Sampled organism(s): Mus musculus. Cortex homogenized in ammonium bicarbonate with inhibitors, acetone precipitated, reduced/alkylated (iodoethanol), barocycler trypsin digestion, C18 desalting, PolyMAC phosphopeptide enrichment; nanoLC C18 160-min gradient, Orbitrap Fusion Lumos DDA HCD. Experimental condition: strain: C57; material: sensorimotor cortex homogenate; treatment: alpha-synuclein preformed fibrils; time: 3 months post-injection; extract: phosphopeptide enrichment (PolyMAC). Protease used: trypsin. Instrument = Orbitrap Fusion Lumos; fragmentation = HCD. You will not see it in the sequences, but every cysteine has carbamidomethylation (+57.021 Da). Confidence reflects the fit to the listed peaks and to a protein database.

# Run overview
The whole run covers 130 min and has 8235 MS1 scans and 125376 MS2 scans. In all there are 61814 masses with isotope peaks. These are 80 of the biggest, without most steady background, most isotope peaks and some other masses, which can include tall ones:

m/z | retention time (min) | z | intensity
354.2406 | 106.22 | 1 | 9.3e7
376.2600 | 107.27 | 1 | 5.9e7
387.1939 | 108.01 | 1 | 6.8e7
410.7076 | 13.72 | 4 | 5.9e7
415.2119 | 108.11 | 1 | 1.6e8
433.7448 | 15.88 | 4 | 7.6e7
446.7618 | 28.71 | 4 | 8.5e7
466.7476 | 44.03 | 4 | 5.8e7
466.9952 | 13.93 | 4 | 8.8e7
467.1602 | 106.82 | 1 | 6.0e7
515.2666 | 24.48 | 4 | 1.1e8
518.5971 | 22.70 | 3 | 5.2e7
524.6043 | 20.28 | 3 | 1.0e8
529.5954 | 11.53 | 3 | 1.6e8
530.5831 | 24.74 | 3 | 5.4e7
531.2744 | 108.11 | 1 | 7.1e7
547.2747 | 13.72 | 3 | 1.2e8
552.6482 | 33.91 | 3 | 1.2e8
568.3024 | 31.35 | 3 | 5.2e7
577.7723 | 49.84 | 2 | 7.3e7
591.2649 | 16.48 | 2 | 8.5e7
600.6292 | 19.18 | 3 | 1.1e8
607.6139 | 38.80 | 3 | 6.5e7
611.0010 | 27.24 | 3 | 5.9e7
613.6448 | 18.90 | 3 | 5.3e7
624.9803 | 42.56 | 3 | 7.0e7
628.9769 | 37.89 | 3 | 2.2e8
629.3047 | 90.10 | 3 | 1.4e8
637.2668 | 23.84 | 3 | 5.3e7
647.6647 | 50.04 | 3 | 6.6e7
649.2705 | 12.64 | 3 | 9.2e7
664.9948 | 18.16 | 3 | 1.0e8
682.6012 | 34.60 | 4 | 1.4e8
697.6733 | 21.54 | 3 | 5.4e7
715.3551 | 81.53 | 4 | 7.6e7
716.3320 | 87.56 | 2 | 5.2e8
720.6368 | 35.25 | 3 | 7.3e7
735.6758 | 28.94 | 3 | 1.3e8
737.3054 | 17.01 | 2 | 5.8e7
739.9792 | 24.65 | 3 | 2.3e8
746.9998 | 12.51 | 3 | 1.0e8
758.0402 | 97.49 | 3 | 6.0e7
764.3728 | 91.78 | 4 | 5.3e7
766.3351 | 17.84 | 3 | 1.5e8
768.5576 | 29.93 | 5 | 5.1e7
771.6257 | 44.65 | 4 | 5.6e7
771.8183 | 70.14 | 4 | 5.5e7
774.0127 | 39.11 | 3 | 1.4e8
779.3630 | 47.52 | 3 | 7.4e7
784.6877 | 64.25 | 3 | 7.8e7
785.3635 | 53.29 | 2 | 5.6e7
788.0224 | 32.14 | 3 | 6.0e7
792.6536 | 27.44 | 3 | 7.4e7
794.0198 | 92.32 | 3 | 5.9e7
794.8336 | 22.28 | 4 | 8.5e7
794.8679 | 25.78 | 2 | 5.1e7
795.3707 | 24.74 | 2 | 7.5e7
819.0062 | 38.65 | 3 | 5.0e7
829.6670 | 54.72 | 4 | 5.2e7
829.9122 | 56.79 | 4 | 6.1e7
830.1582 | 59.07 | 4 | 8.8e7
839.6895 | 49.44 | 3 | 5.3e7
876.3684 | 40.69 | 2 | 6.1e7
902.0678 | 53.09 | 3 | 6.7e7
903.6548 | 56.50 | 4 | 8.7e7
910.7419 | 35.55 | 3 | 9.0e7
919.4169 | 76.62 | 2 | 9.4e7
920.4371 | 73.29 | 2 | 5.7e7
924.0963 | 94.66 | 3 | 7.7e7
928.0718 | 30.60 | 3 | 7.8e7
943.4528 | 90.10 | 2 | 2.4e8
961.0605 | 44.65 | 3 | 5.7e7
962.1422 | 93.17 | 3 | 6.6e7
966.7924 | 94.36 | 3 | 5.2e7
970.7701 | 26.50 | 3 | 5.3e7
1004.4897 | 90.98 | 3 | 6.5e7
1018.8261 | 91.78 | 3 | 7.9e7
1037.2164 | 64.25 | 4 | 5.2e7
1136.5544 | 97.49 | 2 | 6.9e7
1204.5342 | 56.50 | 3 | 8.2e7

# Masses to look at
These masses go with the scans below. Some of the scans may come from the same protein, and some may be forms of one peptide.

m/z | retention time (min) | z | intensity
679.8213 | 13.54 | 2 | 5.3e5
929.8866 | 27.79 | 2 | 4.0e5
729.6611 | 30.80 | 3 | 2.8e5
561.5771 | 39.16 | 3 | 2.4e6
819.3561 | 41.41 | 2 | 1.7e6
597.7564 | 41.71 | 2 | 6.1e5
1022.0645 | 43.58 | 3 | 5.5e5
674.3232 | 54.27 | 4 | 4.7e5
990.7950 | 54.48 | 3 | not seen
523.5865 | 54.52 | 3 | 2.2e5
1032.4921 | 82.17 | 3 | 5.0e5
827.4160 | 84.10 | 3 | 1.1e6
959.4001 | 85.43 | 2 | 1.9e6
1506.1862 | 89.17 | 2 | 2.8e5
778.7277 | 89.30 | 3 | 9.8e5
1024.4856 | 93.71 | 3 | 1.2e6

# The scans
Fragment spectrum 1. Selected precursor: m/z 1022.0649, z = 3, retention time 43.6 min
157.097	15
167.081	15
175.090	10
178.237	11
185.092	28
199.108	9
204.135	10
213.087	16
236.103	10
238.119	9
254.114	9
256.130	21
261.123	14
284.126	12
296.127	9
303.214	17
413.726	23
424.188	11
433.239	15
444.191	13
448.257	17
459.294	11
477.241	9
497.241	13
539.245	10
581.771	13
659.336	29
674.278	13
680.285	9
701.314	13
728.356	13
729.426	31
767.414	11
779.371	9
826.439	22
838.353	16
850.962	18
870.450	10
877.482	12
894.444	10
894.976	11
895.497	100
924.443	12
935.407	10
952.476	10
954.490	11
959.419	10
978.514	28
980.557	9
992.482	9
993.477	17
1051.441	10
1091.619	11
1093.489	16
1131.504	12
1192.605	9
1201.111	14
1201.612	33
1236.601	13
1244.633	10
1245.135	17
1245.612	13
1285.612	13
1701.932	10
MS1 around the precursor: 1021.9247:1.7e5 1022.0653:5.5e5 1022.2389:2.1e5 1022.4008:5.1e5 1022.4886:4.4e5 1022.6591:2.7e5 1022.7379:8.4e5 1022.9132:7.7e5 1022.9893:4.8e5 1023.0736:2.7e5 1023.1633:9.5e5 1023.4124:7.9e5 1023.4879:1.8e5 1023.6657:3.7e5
Matches:
#1 LGEDPYYT[Phospho]EN[Deamidated]GGGQGYSSGPGAS[Phospho]PETQGK: very low
#2 LGEDPYYTENGGGQGYSS[Phospho]GPGAS[Phospho]PETQGK via the M+1 peak: very low
#3 LGEDPYYTENGGGQGYS[Phospho]SGPGAS[Phospho]PETQGK via the M+1 peak: very low
#4 LGEDPYYTENGGGQGY[Phospho]SSGPGAS[Phospho]PETQGK via the M+1 peak: very low
Protein: Hematopoietic progenitor cell antigen CD34 (Cd34, Q64314), if the peptide is right
Identified fragments for the first candidate: 204.135: y2, 433.239: y4, 477.241: y10-H3PO4^2, 659.336: y6, 728.356: y7-H3PO4, 838.353: b7, 1051.441: y10

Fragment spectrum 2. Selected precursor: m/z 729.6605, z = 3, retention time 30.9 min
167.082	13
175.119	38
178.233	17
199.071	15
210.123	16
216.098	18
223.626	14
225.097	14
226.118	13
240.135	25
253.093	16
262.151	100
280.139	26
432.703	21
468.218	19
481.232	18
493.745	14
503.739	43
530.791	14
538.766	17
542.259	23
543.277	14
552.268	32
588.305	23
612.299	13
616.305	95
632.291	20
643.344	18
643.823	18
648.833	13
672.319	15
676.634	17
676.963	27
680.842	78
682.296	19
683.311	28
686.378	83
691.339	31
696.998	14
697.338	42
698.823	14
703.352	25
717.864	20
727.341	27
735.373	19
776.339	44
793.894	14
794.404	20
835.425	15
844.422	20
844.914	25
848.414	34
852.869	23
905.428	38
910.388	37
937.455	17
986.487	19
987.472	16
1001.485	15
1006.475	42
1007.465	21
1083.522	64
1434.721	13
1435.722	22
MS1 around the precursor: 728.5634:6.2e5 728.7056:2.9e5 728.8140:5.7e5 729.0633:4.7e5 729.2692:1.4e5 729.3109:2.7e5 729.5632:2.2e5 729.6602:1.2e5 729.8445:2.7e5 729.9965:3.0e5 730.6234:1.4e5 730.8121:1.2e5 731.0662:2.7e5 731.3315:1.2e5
Matches:
#1 AAHDALRSDS[Phospho]PPLCPAADSR: fairly high
Protein: Pro-neuregulin-2, membrane-bound isoform (Nrg2, P56974)
Identified fragments: 175.119: y1, 216.098: y4-NH3^2, 240.135: PAA internal, 262.151: y2, 280.139: b3, 493.745: y9^2, 503.739: b10-H3PO4^2, 542.259: y10^2, 552.268: b11-H3PO4^2, 616.305: y6, 696.998: precursor-H3PO4^3, 776.339: y7, 852.869: y15-NH3^2, 905.428: y17-H3PO4^2, 937.455: b9, 986.487: y9, 1006.475: b10-H3PO4, 1083.522: y10

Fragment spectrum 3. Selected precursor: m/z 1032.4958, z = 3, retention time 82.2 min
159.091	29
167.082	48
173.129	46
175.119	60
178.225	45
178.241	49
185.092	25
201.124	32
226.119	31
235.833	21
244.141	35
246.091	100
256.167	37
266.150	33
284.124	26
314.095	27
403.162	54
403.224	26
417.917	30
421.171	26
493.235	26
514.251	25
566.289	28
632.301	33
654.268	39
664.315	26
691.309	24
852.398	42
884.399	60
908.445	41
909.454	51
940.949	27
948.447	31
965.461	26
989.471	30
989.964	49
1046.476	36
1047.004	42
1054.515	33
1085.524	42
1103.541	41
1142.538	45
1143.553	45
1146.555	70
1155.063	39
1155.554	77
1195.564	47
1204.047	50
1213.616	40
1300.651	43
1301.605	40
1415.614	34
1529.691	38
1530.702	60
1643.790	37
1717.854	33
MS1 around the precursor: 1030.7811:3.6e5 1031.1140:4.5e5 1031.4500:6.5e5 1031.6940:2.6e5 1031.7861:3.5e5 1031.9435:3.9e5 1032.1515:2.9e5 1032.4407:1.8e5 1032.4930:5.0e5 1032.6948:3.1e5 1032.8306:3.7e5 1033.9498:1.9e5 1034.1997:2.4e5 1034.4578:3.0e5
Matches:
#1 RSS[Phospho]KDTQYHPTDITGPLNLSDPSVSTVV via the M+1 peak: very low
#2 RS[Phospho]SKDTQYHPTDITGPLNLSDPSVSTVV via the M+1 peak: very low
#3 RSSKDT[Phospho]QYHPTDITGPLNLSDPSVSTVV via the M+1 peak: very low
Too few site-determining ions to place the modification firmly.
Protein: Glutamate receptor (Grin1, A2AI14), if the peptide is right
Identified fragments for the first candidate: 244.141: b2, 654.268: b5, 691.309: b11^2, 884.399: b15^2, 948.447: b8-H3PO4, 989.471: b17^2, 989.964: b17^2 iso1, 1046.476: b18^2, 1085.524: b9-H3PO4, 1146.555: b20^2, 1155.063: b21-H3PO4^2, 1195.564: b21-NH3^2, 1204.047: b21^2, 1213.616: y12-NH3

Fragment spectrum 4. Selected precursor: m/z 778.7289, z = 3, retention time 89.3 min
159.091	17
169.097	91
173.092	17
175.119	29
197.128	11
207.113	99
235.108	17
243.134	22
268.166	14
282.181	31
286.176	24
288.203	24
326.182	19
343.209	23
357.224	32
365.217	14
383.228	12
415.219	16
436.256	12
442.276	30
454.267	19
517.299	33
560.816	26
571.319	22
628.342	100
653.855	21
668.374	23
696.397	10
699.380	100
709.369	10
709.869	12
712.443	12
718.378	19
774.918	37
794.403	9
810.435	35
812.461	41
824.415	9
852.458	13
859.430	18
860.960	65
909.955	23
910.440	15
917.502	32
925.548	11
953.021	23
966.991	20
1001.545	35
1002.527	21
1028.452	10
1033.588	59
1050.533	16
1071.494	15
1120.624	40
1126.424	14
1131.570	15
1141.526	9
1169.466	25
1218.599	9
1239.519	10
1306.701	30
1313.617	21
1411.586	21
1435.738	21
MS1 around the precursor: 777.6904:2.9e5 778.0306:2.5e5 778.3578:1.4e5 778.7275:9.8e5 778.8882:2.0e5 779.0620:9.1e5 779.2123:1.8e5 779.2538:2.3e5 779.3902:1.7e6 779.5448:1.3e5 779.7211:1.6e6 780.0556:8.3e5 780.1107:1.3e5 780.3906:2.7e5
Matches:
#1 SFPAITALEWSPSHNLKS[Phospho]LR: high
Protein: WD repeat-containing protein 11 (Wdr11, Q8K1X1)
Identified fragments: 159.091: imm. W, 169.097: PA internal, 173.092: TA internal, 175.119: y1, 207.113: a2, 235.108: b2, 243.134: LE internal, 268.166: AIT-H2O internal, 282.181: PAI internal, 286.176: AIT internal, 288.203: y2, 357.224: y3-H3PO4, 383.228: PAIT internal, 415.219: TALE internal, 454.267: PAITA internal, 517.299: y9-H3PO4^2, 560.816: y10-H3PO4^2, 653.855: y11-H3PO4^2, 712.443: y6-H3PO4, 718.378: y12-H3PO4^2, 774.918: y13-H3PO4^2, 810.435: y6, 859.430: y14^2, 860.960: y15-H3PO4^2, 909.955: y15^2, 917.502: y16-H3PO4^2, 953.021: y17-H3PO4^2, 1001.545: y18-H3PO4^2, 1033.588: y9-H3PO4, 1050.533: y18^2, 1120.624: y10-H3PO4, 1131.570: y9, 1218.599: y10, 1306.701: y11-H3PO4, 1435.738: y12-H3PO4

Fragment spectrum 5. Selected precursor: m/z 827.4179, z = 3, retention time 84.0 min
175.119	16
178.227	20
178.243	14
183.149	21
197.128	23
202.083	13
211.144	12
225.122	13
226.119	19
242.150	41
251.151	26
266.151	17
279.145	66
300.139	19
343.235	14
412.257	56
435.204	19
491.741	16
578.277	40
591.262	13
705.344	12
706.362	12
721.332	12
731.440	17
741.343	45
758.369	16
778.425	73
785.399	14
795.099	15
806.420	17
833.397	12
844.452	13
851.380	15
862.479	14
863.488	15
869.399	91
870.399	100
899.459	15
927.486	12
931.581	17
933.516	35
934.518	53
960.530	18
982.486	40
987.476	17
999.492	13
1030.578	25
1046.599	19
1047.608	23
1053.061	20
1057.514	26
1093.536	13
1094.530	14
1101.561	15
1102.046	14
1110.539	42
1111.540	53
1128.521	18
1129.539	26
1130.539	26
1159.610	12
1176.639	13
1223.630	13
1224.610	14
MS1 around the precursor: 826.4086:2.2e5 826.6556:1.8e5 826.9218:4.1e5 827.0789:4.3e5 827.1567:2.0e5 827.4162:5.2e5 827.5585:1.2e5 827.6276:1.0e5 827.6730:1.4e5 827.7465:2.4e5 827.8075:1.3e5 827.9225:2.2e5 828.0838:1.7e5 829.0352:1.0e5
Matches:
#1 HISKCDQLESSFTKKPSLCSK: fairly high
Protein: Zinc finger protein 941 (Zfp941, Q3URY5)
Identified fragments: 251.151: b2, 435.204: b7^2, 491.741: b8^2, 591.262: b10-NH3^2, 741.343: b6, 806.420: y14^2, 851.380: b7-H2O, 869.399: b7, 870.399: b7 iso1, 982.486: b8, 987.476: b17^2, 999.492: y17-NH3^2, 1030.578: y9-H2O, 1093.536: b9-H2O, 1094.530: b9-H2O iso1, 1111.540: b9

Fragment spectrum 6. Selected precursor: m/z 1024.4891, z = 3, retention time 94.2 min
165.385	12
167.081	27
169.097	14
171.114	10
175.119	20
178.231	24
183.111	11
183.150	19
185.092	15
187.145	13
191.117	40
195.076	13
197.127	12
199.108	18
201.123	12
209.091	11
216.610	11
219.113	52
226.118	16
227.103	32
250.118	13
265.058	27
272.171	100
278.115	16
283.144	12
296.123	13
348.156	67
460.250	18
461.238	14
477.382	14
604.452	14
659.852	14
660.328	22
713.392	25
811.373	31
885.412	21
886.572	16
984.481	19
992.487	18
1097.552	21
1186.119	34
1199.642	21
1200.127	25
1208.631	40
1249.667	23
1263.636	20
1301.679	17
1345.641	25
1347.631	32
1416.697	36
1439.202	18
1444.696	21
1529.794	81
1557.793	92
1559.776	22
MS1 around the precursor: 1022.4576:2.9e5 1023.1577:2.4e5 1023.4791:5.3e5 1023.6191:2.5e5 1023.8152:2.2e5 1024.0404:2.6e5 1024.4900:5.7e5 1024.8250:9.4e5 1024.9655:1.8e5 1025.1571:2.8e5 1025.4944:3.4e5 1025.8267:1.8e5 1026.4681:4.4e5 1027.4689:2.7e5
Matches:
#1 FAELPEFRPEEVLPS[Phospho]PTLQS[Phospho]LATSPR: low
#2 FAELPEFRPEEVLPSPT[Phospho]LQS[Phospho]LATSPR: very low
#3 FAELPEFRPEEVLPS[Phospho]PTLQSLATS[Phospho]PR: very low
#4 FAELPEFRPEEVLPSPT[Phospho]LQSLATS[Phospho]PR: very low
Too few site-determining ions to place the modification firmly.
Protein: Protein capicua homolog (Cic, Q924A2)
Identified fragments for the first candidate: 167.081: SP-H2O internal, 171.114: PT-CO internal, 175.119: y1, 185.092: SP internal, 191.117: a2, 199.108: PT internal, 209.091: PE-H2O internal, 219.113: b2, 227.103: PE internal, 265.058: PS[Phospho] internal, 272.171: y2, 348.156: b3, 460.250: y4, 461.238: b4, 660.328: y12-H3PO4^2, 713.392: y7-H3PO4, 811.373: y7, 992.487: y18-H3PO4^2, 1345.641: b11, 1416.697: y13-H3PO4, 1444.696: b12, 1529.794: a13, 1557.793: b13

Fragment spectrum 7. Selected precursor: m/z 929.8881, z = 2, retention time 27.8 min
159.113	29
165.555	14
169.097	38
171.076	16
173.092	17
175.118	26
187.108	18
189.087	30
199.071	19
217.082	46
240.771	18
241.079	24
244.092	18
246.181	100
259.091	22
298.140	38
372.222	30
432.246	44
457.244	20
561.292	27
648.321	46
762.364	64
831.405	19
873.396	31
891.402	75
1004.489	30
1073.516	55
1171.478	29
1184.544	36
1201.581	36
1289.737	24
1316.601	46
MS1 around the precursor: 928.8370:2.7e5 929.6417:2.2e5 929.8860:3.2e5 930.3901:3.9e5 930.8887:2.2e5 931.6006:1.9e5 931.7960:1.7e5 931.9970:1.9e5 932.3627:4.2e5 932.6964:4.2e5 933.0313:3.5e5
Matches:
#1 VSEEDQS[Phospho]LENSEADVK: high
Protein: ATP-binding cassette sub-family A member 2 (Abca2, P41234)
Identified fragments: 159.113: a2, 169.097: b2-H2O, 187.108: b2, 189.087: SE-CO internal, 199.071: SE-H2O internal, 217.082: SE internal, 244.092: DQ internal, 246.181: y2, 259.091: EE internal, 298.140: b3-H2O, 432.246: y4, 561.292: y5, 648.321: y6, 762.364: y7, 873.396: y8-H2O, 891.402: y8, 1004.489: y9, 1073.516: y10-H3PO4, 1171.478: y10, 1201.581: y11-H3PO4, 1316.601: y12-H3PO4

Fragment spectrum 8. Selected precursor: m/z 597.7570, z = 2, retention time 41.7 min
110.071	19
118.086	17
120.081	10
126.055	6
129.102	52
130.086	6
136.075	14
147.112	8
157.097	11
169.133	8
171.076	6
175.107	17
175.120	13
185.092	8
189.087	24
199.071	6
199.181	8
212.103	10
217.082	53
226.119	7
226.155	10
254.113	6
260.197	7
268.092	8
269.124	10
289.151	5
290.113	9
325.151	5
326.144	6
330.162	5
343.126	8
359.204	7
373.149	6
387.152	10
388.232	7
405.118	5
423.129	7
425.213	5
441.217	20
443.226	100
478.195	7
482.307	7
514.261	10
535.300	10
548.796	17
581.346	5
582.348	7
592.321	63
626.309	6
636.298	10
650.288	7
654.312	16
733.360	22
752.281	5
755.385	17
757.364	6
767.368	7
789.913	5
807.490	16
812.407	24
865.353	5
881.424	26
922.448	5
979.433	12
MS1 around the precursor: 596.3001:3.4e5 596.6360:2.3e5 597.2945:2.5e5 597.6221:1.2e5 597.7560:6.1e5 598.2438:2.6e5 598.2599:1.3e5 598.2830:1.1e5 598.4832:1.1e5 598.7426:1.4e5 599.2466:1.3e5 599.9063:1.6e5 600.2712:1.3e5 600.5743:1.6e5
Matches:
#1 SELPS[Phospho]SAPGGGGV: medium
#2 SELPSS[Phospho]APGGGGV: very low
Too few site-determining ions to place the modification firmly.
Protein: FXYD domain-containing ion transport regulator 7 (Fxyd7, P59648)
Identified fragments for the first candidate: 118.086: y1, 157.097: y2-H2O, 175.107: y2, 189.087: a2, 199.071: b2-H2O, 212.103: PGG internal, 217.082: b2, 226.119: APG internal, 269.124: PGGG internal, 289.151: y4, 326.144: PGGGG internal, 330.162: b3, 423.129: PS[Phospho]SA internal, 443.226: y6, 514.261: y7, 654.312: b7-H3PO4, 752.281: b7, 767.368: y10-H3PO4, 865.353: y10, 979.433: b12-H3PO4

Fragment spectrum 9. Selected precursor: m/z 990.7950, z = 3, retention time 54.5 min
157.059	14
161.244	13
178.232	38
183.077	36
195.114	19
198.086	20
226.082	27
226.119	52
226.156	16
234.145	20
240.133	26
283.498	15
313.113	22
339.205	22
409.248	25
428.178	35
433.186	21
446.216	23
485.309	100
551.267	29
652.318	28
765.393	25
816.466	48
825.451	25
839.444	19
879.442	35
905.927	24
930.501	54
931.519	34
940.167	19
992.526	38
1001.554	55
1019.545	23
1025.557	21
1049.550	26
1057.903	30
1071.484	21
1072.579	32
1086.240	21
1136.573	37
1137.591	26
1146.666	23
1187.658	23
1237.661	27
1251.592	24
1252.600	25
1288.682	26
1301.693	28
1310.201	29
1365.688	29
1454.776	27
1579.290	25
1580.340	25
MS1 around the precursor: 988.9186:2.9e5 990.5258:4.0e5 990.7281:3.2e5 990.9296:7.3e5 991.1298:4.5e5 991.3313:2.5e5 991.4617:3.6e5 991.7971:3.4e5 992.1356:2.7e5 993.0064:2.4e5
Matches:
#1 QNSS[Phospho]PPSSLNKNNSAIDSGINLTTDTSK: low
#2 QNSSPPSSLNKNNS[Phospho]AIDSGINLTTDTSK: very low
#3 QNSSPPS[Phospho]SLNKNNSAIDSGINLTTDTSK: very low
#4 QNSSPPSS[Phospho]LNKNNSAIDSGINLTTDTSK: very low
Too few site-determining ions to place the modification firmly.
Protein: Plasma membrane calcium-transporting ATPase 2 (Atp2b2, Q9R0K7)
Identified fragments for the first candidate: 226.082: b2-NH3, 234.145: y2, 313.113: b3-NH3, 433.186: y4-NH3, 551.267: y5, 652.318: y6, 765.393: y7, 879.442: y8, 992.526: y9, 1049.550: y10, 1136.573: y11, 1251.592: y12, 1252.600: y12 iso1

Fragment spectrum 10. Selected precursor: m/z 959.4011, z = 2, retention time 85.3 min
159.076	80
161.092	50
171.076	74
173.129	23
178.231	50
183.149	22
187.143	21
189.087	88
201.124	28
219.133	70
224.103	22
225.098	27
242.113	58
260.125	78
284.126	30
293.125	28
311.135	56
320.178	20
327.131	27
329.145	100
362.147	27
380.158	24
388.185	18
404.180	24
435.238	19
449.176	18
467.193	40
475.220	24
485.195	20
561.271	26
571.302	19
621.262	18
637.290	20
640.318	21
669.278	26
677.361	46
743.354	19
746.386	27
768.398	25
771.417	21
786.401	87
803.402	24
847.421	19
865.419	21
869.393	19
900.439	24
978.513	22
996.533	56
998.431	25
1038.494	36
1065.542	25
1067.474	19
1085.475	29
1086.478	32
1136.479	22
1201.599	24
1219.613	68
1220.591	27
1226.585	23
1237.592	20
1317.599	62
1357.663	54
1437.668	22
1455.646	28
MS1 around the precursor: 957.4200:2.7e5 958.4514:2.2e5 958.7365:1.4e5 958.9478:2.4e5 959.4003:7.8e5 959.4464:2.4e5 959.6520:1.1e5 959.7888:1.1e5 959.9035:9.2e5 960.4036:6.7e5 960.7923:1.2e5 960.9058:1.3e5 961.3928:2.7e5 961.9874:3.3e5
Matches:
#1 SATS[Phospho]SSPGS[Phospho]PIHSLETSL: low
#2 SATSSS[Phospho]PGS[Phospho]PIHSLETSL: very low
#3 SAT[Phospho]SSSPGS[Phospho]PIHSLETSL: very low
#4 SATSS[Phospho]SPGS[Phospho]PIHSLETSL: very low
Too few site-determining ions to place the modification firmly.
Protein: Plasma membrane calcium-transporting ATPase 2 (Atp2b2, Q9R0K7) (or a close relative)
Identified fragments for the first candidate: 159.076: b2, 201.124: y2-H2O, 219.133: y2, 242.113: b3-H2O, 260.125: b3, 320.178: y3, 329.145: b4-H3PO4, 435.238: PIHS internal, 669.278: PGS[Phospho]PIH internal, 677.361: PIHSLE internal, 768.398: y7-H2O, 786.401: y7, 978.513: y9-H2O, 996.533: y9, 1065.542: y10-H3PO4, 1219.613: y12-H3PO4, 1317.599: y12

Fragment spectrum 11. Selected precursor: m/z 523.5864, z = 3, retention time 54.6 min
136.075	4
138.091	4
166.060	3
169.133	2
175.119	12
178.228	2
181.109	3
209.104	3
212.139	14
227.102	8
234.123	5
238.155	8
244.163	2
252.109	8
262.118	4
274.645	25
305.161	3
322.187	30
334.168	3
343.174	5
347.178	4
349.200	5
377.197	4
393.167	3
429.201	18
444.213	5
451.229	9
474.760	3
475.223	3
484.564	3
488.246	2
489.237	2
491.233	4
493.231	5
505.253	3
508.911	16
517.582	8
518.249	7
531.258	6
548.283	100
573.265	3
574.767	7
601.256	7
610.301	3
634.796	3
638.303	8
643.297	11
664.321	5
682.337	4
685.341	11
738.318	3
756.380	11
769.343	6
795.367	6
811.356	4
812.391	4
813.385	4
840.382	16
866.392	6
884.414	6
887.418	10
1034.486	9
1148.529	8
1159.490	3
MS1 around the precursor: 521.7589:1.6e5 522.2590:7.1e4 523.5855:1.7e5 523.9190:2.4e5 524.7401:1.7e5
Matches:
#1 T[Dehydrated]SIHNFMAHPEFR: low
#2 TS[Dehydrated]IHNFMAHPEFR: low
Too few site-determining ions to place the modification firmly.
Protein: Plasma membrane calcium-transporting ATPase 2 (Atp2b2, Q9R0K7)
Identified fragments for the first candidate: 175.119: y1, 181.109: AH-CO internal, 209.104: AH internal, 227.102: PE internal, 234.123: NF-CO internal, 252.109: HN internal, 262.118: NF internal, 274.645: y4^2, 305.161: y2-NH3, 322.187: y2, 334.168: y5-H2O^2, 343.174: y5^2, 429.201: y10^3, 444.213: y7^2, 451.229: y3, 517.582: precursor-H2O^3, 531.258: y4-NH3, 548.283: y4, 574.767: y9^2, 643.297: y10^2, 664.321: b6-H2O, 682.337: b6, 685.341: y5, 756.380: y6, 795.367: b7-H2O, 866.392: b8-H2O, 884.414: b8, 887.418: y7, 1034.486: y8, 1148.529: y9

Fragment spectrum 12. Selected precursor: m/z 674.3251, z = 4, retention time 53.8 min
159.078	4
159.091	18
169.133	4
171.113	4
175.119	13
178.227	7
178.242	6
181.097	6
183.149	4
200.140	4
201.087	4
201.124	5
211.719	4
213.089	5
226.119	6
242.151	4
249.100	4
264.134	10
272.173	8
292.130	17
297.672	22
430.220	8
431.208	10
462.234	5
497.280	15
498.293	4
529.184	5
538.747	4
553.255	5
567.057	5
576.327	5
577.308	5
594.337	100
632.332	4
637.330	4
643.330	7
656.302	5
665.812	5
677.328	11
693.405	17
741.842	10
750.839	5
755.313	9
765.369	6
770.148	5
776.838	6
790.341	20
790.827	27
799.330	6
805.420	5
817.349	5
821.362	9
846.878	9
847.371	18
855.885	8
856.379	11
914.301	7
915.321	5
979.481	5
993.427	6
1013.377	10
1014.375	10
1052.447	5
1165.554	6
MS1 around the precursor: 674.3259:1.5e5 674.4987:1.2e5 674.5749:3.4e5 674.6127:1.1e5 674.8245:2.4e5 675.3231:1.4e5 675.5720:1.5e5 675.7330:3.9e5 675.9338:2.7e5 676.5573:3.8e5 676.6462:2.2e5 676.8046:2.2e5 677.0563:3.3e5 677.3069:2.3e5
Matches:
#1 QHS[Phospho]LPSSEHLGTDGALYQVPPQPR: low
#2 QHSLPS[Phospho]SEHLGTDGALYQVPPQPR: very low
#3 QHSLPSS[Phospho]EHLGTDGALYQVPPQPR: very low
#4 QHSLPSSEHLGT[Phospho]DGALYQVPPQPR: very low
Too few site-determining ions to place the modification firmly.
Protein: NCK-interacting protein with SH3 domain (Nckipsd, Q9ESJ4)
Identified fragments for the first candidate: 159.078: GT internal, 171.113: LG internal, 175.119: y1, 226.119: PQ internal, 242.151: GAL internal, 249.100: b2-NH3, 264.134: YQ-CO internal, 272.173: y2, 292.130: YQ internal, 297.672: y5^2, 497.280: y4, 529.184: b4-NH3, 577.308: y5-NH3, 594.337: y5, 693.405: y6, 755.313: b14-NH3^2, 790.341: b15-H2O^2, 790.827: b15-NH3^2, 799.330: b15^2, 846.878: b16-H2O^2, 847.371: b16-NH3^2, 855.885: b16^2, 856.379: b16^2 iso1

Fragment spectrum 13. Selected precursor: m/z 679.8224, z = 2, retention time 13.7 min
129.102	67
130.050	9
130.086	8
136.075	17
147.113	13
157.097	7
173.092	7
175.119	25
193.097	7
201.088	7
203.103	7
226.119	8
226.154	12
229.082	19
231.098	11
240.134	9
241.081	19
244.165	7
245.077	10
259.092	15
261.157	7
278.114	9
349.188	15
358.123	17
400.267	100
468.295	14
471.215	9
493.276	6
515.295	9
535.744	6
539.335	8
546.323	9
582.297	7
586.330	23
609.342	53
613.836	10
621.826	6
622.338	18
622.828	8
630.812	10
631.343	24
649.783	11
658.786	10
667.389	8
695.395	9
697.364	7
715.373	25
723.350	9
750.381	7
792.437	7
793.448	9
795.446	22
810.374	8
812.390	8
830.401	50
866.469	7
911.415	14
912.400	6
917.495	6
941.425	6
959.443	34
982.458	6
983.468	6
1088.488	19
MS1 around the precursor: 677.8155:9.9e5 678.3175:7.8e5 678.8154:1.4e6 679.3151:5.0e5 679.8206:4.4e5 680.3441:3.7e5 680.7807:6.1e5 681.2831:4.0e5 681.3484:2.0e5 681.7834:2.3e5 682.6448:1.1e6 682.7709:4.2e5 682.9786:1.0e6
Matches:
#1 VGGYATS[Phospho]PSSPKK: low
#2 VGGYATSPSS[Phospho]PKK: very low
#3 VGGYATSPS[Phospho]SPKK: very low
Too few site-determining ions to place the modification firmly.
Protein: Isoform 3 of Echinoderm microtubule-associated protein-like 2 (Eml2, Q7TNG5-3)
Identified fragments for the first candidate: 129.102: a2, 130.086: y1-NH3, 136.075: imm. Y, 147.113: y1, 157.097: b2, 546.323: y5, 810.374: y7, 911.415: y8, 982.458: y9, 983.468: y9 iso1

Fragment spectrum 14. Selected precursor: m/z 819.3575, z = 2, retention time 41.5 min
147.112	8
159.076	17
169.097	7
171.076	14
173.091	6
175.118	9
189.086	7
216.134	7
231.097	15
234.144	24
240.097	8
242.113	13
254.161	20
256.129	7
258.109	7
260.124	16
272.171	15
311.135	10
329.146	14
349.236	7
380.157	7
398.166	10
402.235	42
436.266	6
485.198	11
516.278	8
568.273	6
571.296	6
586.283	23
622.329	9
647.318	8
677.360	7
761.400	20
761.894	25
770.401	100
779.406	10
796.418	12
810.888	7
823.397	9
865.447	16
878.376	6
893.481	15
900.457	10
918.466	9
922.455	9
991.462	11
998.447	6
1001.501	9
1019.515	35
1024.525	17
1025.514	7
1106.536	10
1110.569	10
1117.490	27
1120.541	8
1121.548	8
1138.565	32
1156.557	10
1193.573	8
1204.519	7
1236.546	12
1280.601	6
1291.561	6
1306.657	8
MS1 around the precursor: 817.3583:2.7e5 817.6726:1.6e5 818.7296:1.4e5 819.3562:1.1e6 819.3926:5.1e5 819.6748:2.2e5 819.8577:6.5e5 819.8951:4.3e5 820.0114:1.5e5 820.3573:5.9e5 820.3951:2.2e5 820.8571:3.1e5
Matches:
#1 SATSSSPGS[Phospho]PIHSLET: low
#2 SATSSSPGS[Phospho]PLHSLET: low
I/L variants: identical fragment masses.
Protein: Plasma membrane calcium-transporting ATPase 2 (Atp2b2, Q9R0K7) (or a close relative)
Identified fragments for the first candidate: 159.076: b2, 231.097: y2-H2O, 242.113: b3-H2O, 260.124: b3, 329.146: b4-H2O, 568.273: y5-H2O, 586.283: y5, 677.360: PIHSLE internal, 796.418: y7, 865.447: y8-H3PO4, 922.455: y9-H3PO4, 1019.515: y10-H3PO4, 1106.536: y11-H3PO4, 1117.490: y10, 1193.573: y12-H3PO4, 1204.519: y11, 1280.601: y13-H3PO4, 1291.561: y12

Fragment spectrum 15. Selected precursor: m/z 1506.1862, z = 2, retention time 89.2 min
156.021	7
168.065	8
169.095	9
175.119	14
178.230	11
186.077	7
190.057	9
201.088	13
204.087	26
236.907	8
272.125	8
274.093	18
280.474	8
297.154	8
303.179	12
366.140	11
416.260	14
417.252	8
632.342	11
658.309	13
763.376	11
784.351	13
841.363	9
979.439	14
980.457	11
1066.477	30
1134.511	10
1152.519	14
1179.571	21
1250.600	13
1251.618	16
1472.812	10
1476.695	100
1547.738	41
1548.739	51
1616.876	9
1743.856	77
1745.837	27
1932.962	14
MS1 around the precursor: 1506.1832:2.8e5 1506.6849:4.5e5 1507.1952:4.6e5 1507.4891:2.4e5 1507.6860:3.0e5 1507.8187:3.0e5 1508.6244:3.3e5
Matches:
#1 AEAESGLGS[Phospho]PTSTPVAPEALSSEMSELGAR: medium
#2 AEAESGLGSPTST[Phospho]PVAPEALSSEMSELGAR: very low
#3 AEAESGLGSPTS[Phospho]TPVAPEALSSEMSELGAR: very low
#4 AEAESGLGSPT[Phospho]STPVAPEALSSEMSELGAR: very low
Too few site-determining ions to place the modification firmly.
Protein: Calmodulin-regulated spectrin-associated protein 3 (Camsap3, Q80VC9)
Identified fragments for the first candidate: 175.119: y1, 201.088: b2, 272.125: b3, 303.179: y3, 416.260: y4, 632.342: y6, 658.309: b7, 763.376: y7, 784.351: b9-H3PO4, 979.439: y9, 1066.477: y10, 1179.571: y11, 1250.600: y12, 1476.695: y14, 1547.738: y15, 1548.739: y15 iso1, 1743.856: y17

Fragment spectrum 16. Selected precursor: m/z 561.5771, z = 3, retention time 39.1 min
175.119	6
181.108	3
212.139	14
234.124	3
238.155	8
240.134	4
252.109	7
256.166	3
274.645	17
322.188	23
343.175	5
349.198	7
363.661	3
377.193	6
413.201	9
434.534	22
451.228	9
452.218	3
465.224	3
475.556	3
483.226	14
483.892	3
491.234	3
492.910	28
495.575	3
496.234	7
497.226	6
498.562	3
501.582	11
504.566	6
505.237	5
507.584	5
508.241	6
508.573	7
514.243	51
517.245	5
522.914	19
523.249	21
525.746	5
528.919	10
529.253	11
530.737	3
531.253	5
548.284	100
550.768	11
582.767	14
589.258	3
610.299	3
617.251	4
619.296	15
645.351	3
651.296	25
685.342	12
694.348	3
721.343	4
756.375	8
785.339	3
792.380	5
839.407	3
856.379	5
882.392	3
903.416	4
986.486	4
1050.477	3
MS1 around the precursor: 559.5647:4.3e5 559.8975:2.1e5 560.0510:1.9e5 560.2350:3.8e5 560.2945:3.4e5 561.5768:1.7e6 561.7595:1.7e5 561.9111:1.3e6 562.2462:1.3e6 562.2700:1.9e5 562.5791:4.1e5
Matches:
#1 T[Phospho]SIHNFM[Oxidation]AHPEFR: low
#2 TS[Phospho]IHNFM[Oxidation]AHPEFR: low
Too few site-determining ions to place the modification firmly.
Protein: Plasma membrane calcium-transporting ATPase 2 (Atp2b2, Q9R0K7)
Identified fragments for the first candidate: 175.119: y1, 274.645: y4^2, 322.188: y2, 343.175: y5^2, 434.534: y10^3, 451.228: y3, 525.746: y8^2, 528.919: precursor-H3PO4^3, 529.253: precursor-H3PO4^3 iso1, 531.253: y4-NH3, 548.284: y4, 550.768: y9-CH4SO^2, 582.767: y9^2, 619.296: y10-CH4SO^2, 651.296: y10^2, 685.342: y5, 756.375: y6, 903.416: y7, 986.486: y8-CH4SO, 1050.477: y8

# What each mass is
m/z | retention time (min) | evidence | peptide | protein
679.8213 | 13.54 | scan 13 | VGGYATS[Phospho]PSSPKK (site uncertain) | Eml2
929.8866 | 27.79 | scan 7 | VSEEDQS[Phospho]LENSEADVK | Abca2
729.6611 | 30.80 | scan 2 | AAHDALRSDS[Phospho]PPLCPAADSR | Nrg2
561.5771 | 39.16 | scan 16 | T[Phospho]SIHNFM[Oxidation]AHPEFR (site uncertain) | Atp2b2
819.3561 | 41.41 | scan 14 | SATSSSPGS[Phospho]PIHSLET (I or L uncertain) | Atp2b2 (or a close relative)
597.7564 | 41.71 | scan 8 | SELPS[Phospho]SAPGGGGV (site uncertain) | Fxyd7
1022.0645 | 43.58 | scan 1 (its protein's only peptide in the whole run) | LGEDPYYT[Phospho]EN[Deamidated]GGGQGYSSGPGAS[Phospho]PETQGK (only a guess) | Cd34, if the peptide is right (rests on one peptide)
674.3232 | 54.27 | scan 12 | QHS[Phospho]LPSSEHLGTDGALYQVPPQPR (site uncertain) | Nckipsd
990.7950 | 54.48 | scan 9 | QNSS[Phospho]PPSSLNKNNSAIDSGINLTTDTSK (site uncertain) | Atp2b2
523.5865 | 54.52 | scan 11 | T[Dehydrated]SIHNFMAHPEFR (site uncertain) | Atp2b2
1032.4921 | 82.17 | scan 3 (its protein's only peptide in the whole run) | RSS[Phospho]KDTQYHPTDITGPLNLSDPSVSTVV via the M+1 peak (only a guess) | Grin1, if the peptide is right (rests on one peptide)
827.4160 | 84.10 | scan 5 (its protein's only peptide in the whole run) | HISKCDQLESSFTKKPSLCSK | Zfp941 (rests on one peptide)
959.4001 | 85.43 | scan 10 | SATS[Phospho]SSPGS[Phospho]PIHSLETSL (site uncertain) | Atp2b2 (or a close relative)
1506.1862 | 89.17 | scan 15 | AEAESGLGS[Phospho]PTSTPVAPEALSSEMSELGAR (site uncertain) | Camsap3
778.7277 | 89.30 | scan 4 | SFPAITALEWSPSHNLKS[Phospho]LR | Wdr11
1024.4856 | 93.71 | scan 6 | FAELPEFRPEEVLPS[Phospho]PTLQS[Phospho]LATSPR (site uncertain) | Cic

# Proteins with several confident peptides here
- Scans 9, 10, 11, 14 and 16: 4 peptides of Plasma membrane calcium-transporting ATPase 2 (Atp2b2, Q9R0K7). These scans cover residues 1117-1129 and 1153-1198 of its 1198 residues. 2 of the peptides could also come from a close relative.